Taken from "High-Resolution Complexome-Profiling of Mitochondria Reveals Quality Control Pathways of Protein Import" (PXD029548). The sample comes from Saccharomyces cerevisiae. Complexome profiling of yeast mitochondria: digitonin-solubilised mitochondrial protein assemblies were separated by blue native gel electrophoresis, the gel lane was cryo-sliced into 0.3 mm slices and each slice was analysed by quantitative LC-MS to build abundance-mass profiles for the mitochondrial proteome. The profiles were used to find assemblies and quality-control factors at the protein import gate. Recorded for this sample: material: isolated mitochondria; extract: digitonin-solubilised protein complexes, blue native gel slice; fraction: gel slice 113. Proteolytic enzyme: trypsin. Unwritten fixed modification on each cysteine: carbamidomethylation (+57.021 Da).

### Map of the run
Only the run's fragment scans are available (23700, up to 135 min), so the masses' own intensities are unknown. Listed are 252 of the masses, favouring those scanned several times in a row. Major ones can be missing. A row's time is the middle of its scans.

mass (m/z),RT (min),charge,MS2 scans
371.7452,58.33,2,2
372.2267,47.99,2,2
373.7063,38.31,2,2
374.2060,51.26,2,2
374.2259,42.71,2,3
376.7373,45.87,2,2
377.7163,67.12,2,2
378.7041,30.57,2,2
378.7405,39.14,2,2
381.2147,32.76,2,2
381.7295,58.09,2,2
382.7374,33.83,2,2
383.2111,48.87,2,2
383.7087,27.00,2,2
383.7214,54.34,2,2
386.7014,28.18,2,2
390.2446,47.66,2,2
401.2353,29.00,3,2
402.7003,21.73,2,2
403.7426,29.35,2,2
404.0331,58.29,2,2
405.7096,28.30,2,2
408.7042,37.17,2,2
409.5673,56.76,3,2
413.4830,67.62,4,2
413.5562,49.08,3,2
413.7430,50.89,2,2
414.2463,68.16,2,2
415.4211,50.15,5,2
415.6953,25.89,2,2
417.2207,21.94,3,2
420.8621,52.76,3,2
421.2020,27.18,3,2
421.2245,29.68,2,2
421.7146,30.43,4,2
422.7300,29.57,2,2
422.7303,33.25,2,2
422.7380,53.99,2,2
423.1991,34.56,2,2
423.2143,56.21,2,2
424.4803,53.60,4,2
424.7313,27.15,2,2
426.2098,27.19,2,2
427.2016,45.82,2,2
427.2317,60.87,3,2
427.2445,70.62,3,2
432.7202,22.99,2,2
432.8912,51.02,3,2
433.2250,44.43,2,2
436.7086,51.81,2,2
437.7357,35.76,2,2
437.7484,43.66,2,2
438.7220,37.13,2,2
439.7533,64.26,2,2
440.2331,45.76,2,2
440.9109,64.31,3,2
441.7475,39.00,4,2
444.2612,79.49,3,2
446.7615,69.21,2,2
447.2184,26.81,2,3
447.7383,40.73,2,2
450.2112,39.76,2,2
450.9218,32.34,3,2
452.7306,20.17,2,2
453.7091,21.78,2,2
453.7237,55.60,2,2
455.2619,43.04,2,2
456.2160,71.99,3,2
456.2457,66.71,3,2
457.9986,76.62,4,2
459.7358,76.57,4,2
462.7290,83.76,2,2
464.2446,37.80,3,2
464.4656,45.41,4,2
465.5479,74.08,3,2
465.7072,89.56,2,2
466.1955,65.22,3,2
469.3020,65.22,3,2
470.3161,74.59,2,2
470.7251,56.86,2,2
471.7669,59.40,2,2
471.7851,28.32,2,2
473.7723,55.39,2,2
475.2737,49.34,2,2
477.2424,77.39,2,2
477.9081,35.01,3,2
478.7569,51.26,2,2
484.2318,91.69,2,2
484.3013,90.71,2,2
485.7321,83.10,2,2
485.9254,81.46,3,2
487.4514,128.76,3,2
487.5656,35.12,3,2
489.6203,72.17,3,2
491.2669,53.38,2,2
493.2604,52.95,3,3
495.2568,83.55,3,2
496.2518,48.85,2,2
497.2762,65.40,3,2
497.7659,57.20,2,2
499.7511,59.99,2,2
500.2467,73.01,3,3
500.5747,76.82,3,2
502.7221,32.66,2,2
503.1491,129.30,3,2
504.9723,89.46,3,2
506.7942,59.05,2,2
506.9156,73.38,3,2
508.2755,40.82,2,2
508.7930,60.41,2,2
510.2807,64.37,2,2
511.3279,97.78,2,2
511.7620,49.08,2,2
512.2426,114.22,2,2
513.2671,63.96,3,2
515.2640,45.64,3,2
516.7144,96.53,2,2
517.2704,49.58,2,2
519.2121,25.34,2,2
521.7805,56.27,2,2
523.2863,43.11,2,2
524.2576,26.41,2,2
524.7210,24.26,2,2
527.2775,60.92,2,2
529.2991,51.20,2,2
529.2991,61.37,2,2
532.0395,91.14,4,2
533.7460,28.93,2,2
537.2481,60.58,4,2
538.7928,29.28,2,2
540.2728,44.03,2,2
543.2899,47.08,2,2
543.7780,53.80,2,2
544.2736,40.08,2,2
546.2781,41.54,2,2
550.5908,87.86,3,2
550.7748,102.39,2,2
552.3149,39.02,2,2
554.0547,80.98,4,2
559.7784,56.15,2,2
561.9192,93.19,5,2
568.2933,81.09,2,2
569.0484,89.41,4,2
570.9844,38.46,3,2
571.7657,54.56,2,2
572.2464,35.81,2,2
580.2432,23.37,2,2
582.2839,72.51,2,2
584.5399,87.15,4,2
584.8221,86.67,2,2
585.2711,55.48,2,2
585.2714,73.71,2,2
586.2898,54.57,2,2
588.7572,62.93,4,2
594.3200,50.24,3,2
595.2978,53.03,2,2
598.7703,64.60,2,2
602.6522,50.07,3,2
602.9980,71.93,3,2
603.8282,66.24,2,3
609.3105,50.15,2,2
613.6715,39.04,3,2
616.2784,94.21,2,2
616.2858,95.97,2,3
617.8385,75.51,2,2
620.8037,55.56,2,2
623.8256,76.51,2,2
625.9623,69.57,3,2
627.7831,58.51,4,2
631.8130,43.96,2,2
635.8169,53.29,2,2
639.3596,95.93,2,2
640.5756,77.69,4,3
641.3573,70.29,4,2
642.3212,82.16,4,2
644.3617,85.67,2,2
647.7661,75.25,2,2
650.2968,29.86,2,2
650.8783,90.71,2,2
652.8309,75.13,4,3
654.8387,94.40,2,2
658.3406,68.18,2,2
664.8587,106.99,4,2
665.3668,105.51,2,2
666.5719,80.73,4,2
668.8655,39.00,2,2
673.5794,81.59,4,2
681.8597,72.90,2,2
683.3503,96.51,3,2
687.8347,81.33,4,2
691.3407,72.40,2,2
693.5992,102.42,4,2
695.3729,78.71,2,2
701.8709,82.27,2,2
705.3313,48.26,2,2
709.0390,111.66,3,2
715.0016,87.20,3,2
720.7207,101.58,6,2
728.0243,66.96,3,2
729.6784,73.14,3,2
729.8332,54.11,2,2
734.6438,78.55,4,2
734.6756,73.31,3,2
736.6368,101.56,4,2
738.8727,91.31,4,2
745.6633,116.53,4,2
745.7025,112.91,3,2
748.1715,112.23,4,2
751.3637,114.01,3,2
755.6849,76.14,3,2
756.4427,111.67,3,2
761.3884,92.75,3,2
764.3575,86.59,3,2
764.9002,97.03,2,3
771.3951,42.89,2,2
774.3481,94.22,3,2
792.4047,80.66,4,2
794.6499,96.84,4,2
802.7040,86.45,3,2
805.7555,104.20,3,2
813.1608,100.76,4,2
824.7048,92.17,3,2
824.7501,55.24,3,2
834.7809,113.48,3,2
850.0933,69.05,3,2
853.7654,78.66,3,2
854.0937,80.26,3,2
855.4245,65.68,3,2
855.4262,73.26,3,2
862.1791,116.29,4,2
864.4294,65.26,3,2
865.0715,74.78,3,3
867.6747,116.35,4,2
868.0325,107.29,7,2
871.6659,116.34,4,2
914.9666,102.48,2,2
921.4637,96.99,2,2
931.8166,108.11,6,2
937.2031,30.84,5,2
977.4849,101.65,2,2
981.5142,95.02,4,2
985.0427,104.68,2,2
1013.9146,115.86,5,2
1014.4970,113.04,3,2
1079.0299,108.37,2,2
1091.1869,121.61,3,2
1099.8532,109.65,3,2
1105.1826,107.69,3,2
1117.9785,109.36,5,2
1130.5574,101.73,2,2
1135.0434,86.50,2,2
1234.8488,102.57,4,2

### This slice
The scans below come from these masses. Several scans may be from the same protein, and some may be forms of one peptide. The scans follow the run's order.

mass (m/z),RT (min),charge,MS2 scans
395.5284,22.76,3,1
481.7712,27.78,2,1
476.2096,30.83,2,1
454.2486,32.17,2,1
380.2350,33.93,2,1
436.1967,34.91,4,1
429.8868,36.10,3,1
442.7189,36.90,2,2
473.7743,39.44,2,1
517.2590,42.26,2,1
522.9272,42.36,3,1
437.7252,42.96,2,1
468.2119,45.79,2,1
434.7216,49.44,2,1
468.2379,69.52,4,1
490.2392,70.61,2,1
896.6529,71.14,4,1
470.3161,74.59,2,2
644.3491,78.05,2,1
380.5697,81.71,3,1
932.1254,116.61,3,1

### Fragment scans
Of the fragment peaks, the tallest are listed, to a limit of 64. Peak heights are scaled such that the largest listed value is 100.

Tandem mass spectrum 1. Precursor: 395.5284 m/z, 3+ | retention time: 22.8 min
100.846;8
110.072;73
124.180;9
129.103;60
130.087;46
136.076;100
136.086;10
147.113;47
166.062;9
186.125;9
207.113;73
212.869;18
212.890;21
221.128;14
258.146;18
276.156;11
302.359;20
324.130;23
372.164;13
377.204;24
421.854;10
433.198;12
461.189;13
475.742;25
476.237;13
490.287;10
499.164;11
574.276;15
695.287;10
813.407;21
Annotation: 136.076: imm. Y, 207.113: a2, 110.072: imm. H, 129.103: y1-H2O, 147.113: y1, 130.087: y1-NH3, 475.742: y8++, 377.204: y3, 324.130: internal HGE, 813.407: y7, 258.146: y2-H2O, 372.164: b3, 461.189: internal HGEH, 276.156: y2, 490.287: y4, 695.287: b6
Proposed peptide: AYHGEHLTEK
ID confidence: firm, 99%

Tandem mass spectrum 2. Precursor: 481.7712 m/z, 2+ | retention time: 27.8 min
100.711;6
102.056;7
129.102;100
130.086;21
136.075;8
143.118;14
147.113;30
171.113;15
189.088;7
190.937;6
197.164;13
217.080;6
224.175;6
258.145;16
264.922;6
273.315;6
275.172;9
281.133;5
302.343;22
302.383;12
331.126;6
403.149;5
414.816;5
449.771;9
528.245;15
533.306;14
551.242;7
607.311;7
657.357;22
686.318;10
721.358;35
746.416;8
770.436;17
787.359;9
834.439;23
Annotation: 129.102: y1-H2O, 721.358: y6, 147.113: y1, 834.439: y7, 657.357: y6-CH4SO, 130.086: y1-NH3, 258.145: y2-NH3, 275.172: y2, 449.771: precursor-CH4SO++, 102.056: imm. E, 551.242: y4, 224.175: b2-H2O
Proposed peptide: KLGIM(ox)EQK
ID confidence: firm, 99%

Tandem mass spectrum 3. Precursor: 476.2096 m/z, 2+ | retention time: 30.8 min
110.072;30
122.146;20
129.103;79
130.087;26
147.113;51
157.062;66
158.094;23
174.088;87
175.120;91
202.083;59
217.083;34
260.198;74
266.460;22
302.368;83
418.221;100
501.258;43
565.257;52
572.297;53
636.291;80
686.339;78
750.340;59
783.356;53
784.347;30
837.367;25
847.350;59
Annotation: 418.221: y3, 175.120: y1, 174.088: a2, 636.291: y5, 686.339: y6-CH4SO, 750.340: y6, 202.083: b2, 572.297: y5-CH4SO, 565.257: y4, 501.258: y4-CH4SO, 837.367: y7, 158.094: y1-NH3
Proposed peptide: NSNAM(ox)GWR
ID confidence: firm, 99%

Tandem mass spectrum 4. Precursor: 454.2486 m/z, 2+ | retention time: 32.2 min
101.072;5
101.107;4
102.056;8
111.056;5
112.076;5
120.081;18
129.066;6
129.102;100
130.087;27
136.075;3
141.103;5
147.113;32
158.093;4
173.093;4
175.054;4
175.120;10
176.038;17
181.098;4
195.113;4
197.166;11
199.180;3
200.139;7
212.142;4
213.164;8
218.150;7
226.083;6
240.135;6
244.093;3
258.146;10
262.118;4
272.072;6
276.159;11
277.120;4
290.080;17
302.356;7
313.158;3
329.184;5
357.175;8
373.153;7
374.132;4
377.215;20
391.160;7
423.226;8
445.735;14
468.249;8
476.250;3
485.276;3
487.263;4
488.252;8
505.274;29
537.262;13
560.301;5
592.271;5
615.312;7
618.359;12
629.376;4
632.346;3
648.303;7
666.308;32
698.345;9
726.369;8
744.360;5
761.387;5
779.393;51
Annotation: 129.102: y1-H2O, 779.393: y6, 147.113: y1, 666.308: y5, 130.087: y1-NH3, 120.081: imm. F, 445.735: precursor-NH3++, 537.262: y4, 276.159: y2, 258.146: y2-H2O, 357.175: internal LEN, 468.249: b4-NH3, 423.226: y3, 102.056: imm. E, 373.153: internal ENF-H2O, 648.303: y5-H2O, 615.312: b5-NH3, 391.160: internal ENF, 744.360: b6-NH3, 761.387: b6, 101.107: a1, 632.346: b5, 485.276: b4
Proposed peptide: KLENFEK
ID confidence: firm, 99%

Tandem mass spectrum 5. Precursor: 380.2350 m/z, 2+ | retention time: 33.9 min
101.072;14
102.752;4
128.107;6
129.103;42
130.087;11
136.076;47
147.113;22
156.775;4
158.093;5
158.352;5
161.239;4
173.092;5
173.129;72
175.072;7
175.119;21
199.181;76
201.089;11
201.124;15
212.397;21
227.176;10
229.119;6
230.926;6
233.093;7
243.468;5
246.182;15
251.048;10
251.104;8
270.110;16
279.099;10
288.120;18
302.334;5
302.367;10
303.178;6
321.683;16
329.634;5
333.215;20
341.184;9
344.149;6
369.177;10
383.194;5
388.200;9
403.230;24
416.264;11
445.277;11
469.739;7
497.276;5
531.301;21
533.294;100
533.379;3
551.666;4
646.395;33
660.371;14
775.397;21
Annotation: 533.294: y5, 199.181: a2, 129.103: y1-H2O, 147.113: y1, 333.215: y3, 288.120: internal AES, 270.110: internal AES-H2O, 246.182: y2, 130.087: y1-NH3, 227.176: b2
Proposed peptide: IIAESVK
ID confidence: tentative, 45%
Competing matches: ILAESVK [tentative, 45%]

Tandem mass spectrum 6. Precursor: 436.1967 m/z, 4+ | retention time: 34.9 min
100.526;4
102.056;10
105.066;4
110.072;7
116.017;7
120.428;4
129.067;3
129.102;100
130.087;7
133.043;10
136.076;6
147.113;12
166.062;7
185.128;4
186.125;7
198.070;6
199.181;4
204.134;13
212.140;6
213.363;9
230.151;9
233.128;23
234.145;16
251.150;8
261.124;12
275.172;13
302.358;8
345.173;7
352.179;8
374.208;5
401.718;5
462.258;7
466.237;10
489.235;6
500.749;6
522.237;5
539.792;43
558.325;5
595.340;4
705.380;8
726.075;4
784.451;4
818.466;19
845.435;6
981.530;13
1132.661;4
Annotation: 129.102: y1-H2O, 204.134: y2, 275.172: y3, 147.113: y1, 133.043: imm. C(cam), 466.237: b8++, 102.056: imm. E, 251.150: b2, 352.179: b6++, 110.072: imm. H, 130.087: y1-NH3, 186.125: y2-H2O, 401.718: b7++, 522.237: y5
Proposed peptide: IHVTHDVECESCAGK
ID confidence: firm, 99%
Probable co-eluting peptide: TKPYLDKVESK, 3+, precursor 436.58. Ions: 230.151: b2, 234.145: y2, 462.258: y4, 705.380: y6, 818.466: y7, 981.530: y8

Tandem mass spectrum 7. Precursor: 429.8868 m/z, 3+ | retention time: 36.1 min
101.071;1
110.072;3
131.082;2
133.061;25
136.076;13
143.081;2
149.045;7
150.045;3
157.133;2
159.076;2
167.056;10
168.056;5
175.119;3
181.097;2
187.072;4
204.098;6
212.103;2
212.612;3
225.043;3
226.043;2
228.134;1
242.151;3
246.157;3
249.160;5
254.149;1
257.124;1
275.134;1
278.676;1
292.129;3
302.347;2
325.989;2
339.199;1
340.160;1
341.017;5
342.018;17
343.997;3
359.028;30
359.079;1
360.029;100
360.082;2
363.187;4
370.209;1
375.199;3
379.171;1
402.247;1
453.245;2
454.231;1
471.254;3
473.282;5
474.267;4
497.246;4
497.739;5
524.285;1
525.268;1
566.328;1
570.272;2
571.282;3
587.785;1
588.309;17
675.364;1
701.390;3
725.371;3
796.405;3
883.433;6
Annotation: 588.309: y5, 136.076: imm. Y, 883.433: y8, 497.739: y9-NH3++, 249.160: a2, 473.282: y4, 497.246: y9-H2O++, 363.187: y6++, 725.371: y6, 110.072: imm. H, 175.119: y1, 571.282: y5-NH3, 796.405: y7, 587.785: y10++, 101.071: imm. Q, 402.247: y3
Proposed peptide: IYQSAHDAINR
ID confidence: firm, 99%

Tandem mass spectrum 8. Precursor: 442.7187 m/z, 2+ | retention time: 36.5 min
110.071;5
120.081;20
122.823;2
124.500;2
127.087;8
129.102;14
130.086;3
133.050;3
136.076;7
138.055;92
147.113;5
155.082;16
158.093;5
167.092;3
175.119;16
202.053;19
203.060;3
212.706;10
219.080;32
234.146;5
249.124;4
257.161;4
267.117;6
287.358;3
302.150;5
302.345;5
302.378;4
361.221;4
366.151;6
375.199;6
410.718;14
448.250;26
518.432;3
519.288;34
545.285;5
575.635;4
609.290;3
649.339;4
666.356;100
Annotation: 666.356: y6, 519.288: y5, 219.080: b2, 448.250: y4, 120.081: imm. F, 155.082: b2-CH4SO, 175.119: y1, 410.718: precursor-CH4SO++, 366.151: b3, 302.150: b3-CH4SO, 158.093: y1-NH3, 257.161: y2-NH3, 649.339: y6-NH3, 361.221: y3
Proposed peptide: AM(ox)FASSVR
ID confidence: firm, 99%

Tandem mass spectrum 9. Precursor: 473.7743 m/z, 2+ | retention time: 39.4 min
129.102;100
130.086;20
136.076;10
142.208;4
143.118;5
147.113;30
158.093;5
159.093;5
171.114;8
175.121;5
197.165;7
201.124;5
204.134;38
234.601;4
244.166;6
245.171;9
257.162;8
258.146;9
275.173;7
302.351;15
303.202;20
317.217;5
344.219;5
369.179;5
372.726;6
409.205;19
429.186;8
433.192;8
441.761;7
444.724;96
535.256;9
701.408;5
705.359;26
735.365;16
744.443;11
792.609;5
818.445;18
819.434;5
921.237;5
Against scan 2, this peptide measures about 15.99 Da lighter. Shared peaks include that scan's y1 and y2. Shifted by that mass: scan 2's y4 to 535.256, y6 to 705.359, y7 to 818.445.
Annotation: 129.102: y1-H2O, 147.113: y1, 705.359: y6, 130.086: y1-NH3, 818.445: y7, 535.256: y4, 258.146: y2-NH3, 257.162: y2-H2O, 275.173: y2
Proposed peptide: KLGIMEQK
ID confidence: firm, 99%

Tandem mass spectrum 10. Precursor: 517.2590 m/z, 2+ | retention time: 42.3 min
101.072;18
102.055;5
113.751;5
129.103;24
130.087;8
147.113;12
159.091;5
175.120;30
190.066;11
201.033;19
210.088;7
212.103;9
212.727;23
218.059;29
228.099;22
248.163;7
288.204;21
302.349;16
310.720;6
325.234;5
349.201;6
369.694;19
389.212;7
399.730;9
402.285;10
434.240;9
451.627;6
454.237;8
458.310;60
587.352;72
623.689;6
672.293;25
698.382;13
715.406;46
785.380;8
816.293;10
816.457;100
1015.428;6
Annotation: 816.457: y7, 587.352: y5, 458.310: y4, 715.406: y6, 175.120: y1, 218.059: b2, 288.204: y2, 101.072: imm. Q, 698.382: y6-NH3, 190.066: a2, 399.730: y7-H2O++, 349.201: y6-H2O++, 102.055: imm. E
Proposed peptide: GCTQEGILR
ID confidence: firm, 99%

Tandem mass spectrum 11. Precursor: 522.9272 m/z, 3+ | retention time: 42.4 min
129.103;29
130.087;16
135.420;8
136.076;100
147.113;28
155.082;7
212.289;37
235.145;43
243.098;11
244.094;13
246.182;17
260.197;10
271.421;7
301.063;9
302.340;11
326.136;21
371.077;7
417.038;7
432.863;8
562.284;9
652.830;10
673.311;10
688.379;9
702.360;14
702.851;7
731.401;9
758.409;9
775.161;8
Annotation: 136.076: imm. Y, 235.145: a2, 129.103: y1-H2O, 147.113: y1, 130.087: y1-NH3, 702.360: y12++, 244.094: internal DQ, 260.197: y2, 652.830: y11++, 731.401: y6
Proposed peptide: YVDQDSKEVNEIK
ID confidence: good, 90%

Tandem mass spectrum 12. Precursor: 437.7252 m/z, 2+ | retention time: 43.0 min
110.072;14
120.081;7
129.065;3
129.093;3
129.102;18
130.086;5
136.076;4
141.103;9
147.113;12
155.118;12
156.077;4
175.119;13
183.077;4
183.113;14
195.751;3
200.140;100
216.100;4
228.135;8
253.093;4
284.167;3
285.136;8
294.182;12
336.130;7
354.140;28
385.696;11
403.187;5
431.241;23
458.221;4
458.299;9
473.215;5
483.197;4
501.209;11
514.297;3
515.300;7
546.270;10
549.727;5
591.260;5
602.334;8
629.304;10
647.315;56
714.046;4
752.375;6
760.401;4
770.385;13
Annotation: 200.140: a2, 647.315: y5, 354.140: internal TDH, 431.241: y3, 129.102: y1-H2O, 110.072: imm. H, 147.113: y1, 294.182: y2, 501.209: internal TDHF, 546.270: y4, 629.304: y5-H2O, 285.136: internal HF, 228.135: b2, 120.081: imm. F, 336.130: internal TDH-H2O, 130.086: y1-NH3, 760.401: y6, 253.093: internal DH
Proposed peptide: NITDHFK
ID confidence: firm, 99%

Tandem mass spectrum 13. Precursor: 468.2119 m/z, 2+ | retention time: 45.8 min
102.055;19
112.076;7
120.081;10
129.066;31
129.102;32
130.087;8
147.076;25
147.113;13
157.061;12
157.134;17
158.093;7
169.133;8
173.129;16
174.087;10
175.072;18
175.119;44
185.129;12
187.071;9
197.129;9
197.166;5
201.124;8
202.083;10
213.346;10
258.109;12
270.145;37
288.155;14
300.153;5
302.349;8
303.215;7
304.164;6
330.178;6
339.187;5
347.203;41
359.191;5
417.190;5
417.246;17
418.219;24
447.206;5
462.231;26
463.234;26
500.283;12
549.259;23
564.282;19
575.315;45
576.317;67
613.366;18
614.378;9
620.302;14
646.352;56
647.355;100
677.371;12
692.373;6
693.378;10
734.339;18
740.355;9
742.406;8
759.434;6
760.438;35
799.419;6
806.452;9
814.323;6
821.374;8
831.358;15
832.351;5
Against scan 3, the neutral mass is about 16.00 Da lighter. The peaks in common include that scan's b2, y1 and y3. Shifted by that mass: scan 3's y4 to 549.259, y5 to 620.302, y6 to 734.339, y7 to 821.374.
Annotation: 175.119: y1, 418.219: y3, 549.259: y4, 734.339: y6, 620.302: y5, 202.083: b2, 174.087: a2, 821.374: y7, 158.093: y1-NH3
Proposed peptide: NSNAMGWR
ID confidence: good, 90%

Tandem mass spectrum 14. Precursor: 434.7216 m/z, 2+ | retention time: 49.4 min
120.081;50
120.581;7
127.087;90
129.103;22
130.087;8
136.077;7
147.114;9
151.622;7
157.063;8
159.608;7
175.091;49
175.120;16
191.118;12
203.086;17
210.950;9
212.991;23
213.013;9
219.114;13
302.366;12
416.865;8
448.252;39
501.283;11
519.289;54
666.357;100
Against scan 8, the neutral mass is about 15.99 Da lighter. Recurring here: scan 8's y1, y4, y5 and y6. Moved by the same mass: that scan's b2 to 203.086.
Annotation: 666.357: y6, 519.289: y5, 120.081: imm. F, 175.091: a2, 448.252: y4, 203.086: b2, 175.120: y1, 219.114: internal FA, 191.118: internal FA-CO, 501.283: y5-H2O
Proposed peptide: AMFASSVR
ID confidence: firm, 98%

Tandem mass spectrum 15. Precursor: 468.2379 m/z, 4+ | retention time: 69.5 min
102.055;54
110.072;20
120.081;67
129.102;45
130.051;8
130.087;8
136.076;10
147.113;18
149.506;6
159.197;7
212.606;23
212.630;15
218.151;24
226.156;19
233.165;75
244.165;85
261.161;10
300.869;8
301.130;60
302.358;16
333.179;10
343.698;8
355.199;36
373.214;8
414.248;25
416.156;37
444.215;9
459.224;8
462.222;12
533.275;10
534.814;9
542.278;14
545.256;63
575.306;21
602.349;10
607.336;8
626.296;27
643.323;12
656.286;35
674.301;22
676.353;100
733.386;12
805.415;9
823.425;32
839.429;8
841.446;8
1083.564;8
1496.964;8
Annotation: 244.165: y2, 545.256: y5, 301.130: b2, 102.055: imm. E, 129.102: y1-H2O, 416.156: b3, 355.199: y3-H2O, 656.286: y6-H2O, 626.296: b5, 674.301: y6, 110.072: imm. H, 226.156: y2-H2O, 147.113: y1, 542.278: b9++, 533.275: b9-H2O++, 136.076: imm. Y, 373.214: y3, 1083.564: b9, 130.087: y1-NH3
Proposed peptide: YHDPIKLSELEGDEPK
ID confidence: firm, 99%
Probable co-eluting peptide: LFTLEDAK, 2+, precursor 468.76. Ions: 218.151: y2, 261.161: b2, 333.179: y3, 462.222: y4, 575.306: y5, 676.353: y6, 823.425: y7

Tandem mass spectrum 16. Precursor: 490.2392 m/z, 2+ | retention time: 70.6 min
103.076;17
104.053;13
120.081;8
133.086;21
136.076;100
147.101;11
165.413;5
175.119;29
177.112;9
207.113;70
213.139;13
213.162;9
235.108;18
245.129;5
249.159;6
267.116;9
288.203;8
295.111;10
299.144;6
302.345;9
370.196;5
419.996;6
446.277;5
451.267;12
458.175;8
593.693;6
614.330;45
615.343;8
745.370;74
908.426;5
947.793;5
Annotation: 136.076: imm. Y, 745.370: y5, 207.113: a2, 614.330: y4, 175.119: y1, 235.108: b2, 104.053: imm. M, 451.267: y3, 295.111: internal YM, 267.116: internal YM-CO, 288.203: y2, 458.175: internal YMY, 908.426: y6
Proposed peptide: AYMYYLR
ID confidence: firm, 99%

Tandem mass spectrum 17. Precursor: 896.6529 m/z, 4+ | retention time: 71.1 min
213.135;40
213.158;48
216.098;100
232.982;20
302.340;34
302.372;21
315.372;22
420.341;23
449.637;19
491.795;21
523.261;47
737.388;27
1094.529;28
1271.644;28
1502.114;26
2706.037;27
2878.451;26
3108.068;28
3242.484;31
Annotation: 216.098: b2, 523.261: y4, 1094.529: y9, 737.388: y6
Proposed peptide: TNLPSSSSCASHATVNTEDDSNLTNNETISNFR
ID confidence: tentative, 60%

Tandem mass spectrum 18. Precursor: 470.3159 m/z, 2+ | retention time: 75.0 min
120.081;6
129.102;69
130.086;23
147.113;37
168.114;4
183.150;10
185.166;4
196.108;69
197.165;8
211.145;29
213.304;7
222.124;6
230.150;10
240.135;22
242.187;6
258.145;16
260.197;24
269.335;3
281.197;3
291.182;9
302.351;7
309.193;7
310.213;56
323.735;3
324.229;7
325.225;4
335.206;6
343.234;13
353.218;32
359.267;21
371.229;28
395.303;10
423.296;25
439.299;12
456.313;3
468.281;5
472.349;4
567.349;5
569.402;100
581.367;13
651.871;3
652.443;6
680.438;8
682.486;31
Annotation: 129.102: y1-H2O, 147.113: y1, 211.145: b2, 371.229: internal LSVA, 260.197: y2, 130.086: y1-NH3, 240.135: internal SVA-H2O, 359.267: y3, 258.145: internal SVA, 581.367: b6, 183.150: a2, 680.438: b7, 324.229: b3, 652.443: a7, 242.187: y2-H2O, 468.281: internal PLSVA, 567.349: internal PLSVAV
Proposed peptide: IPLSVAVLK
ID confidence: fair, 65%

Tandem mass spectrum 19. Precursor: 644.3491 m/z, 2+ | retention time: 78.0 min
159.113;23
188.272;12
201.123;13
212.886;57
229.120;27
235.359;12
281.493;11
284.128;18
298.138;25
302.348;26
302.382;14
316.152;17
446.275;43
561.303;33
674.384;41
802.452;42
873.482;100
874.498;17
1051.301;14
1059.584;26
Annotation: 873.482: y8, 446.275: y4, 802.452: y7, 674.384: y6, 561.303: y5, 229.120: b2, 1059.584: y10, 298.138: b3-H2O, 316.152: b3, 201.123: a2
Proposed peptide: LDSVAQLDASLR
ID confidence: firm, 99%

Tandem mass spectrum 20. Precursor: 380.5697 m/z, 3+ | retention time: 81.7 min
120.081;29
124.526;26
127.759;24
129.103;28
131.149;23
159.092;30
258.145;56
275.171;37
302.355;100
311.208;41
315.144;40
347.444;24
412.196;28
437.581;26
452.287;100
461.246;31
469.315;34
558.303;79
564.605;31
Annotation: 452.287: b4-NH3, 558.303: y4, 258.145: y2-NH3, 315.144: internal WQ, 275.171: y2, 469.315: b4, 461.246: y3, 159.092: imm. W, 129.103: y1-H2O, 412.196: internal PWQ
Proposed peptide: KLINLPWQK
ID confidence: firm, 99%

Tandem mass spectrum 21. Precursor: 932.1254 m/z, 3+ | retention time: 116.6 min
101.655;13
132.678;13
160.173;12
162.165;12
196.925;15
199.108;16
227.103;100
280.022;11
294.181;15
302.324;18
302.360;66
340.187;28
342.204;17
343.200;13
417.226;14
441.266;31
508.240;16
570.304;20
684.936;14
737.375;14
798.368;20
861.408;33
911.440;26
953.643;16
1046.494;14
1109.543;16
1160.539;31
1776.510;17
Annotation: 861.408: y6, 1160.539: y9, 508.240: b5, 294.181: y2, 1046.494: y8
Proposed peptide: (pyro)-QGLPEIQDSQLLESLNNAYQEFFK
ID confidence: tentative, 60%

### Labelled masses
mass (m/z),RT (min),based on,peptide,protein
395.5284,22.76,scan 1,AYHGEHLTEK,NAM9
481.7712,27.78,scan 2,KLGIM(ox)EQK,FAA1
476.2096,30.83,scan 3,NSNAM(ox)GWR,FAA1
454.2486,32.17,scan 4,KLENFEK,NAM9
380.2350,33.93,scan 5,IIAESVK (I or L uncertain),NAM9
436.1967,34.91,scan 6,IHVTHDVECESCAGK,XDJ1
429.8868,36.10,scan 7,IYQSAHDAINR,FAA1
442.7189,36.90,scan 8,AM(ox)FASSVR,NAM9
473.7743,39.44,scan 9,KLGIMEQK,FAA1
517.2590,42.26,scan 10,GCTQEGILR,NAM9
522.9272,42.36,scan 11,YVDQDSKEVNEIK,XDJ1
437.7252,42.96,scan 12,NITDHFK,NAM9
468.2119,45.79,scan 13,NSNAMGWR,FAA1
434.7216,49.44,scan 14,AMFASSVR,NAM9
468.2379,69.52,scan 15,YHDPIKLSELEGDEPK,NAM9
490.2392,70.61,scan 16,AYMYYLR,NAM9
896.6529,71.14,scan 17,TNLPSSSSCASHATVNTEDDSNLTNNETISNFR (uncertain),"XDJ1, if the peptide is right"
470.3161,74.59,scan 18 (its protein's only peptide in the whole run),IPLSVAVLK (uncertain),"PNS1, if the peptide is right (rests on one peptide)"
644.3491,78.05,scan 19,LDSVAQLDASLR,NAM9
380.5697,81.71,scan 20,KLINLPWQK,NAM9
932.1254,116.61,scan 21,(pyro)-QGLPEIQDSQLLESLNNAYQEFFK (uncertain),"NAM9, if the peptide is right"

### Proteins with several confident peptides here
- Scans 1, 4, 5, 8, 10, 12, 14, 15, 16, 19 and 20: 10 peptides of Small ribosomal subunit protein uS4m (NAM9, P27929). These scans cover residues 54-63, 73-84, 112-119, 200-206, 238-246, 342-348, 353-359, 382-397, 400-408 and 477-483 of its 486 residues. Scan 21 may belong here too.
- Scans 2, 3, 7, 9 and 13: 3 peptides of Long-chain-fatty-acid--CoA ligase 1 (FAA1, P30624). These scans cover residues 55-62, 217-227 and 612-619 of its 700 residues.
- Scans 6 and 11: 2 peptides of DnaJ protein homolog XDJ1 (XDJ1, P39102). These scans cover residues 41-53 and 173-187 of its 459 residues. Scan 17 may belong here too.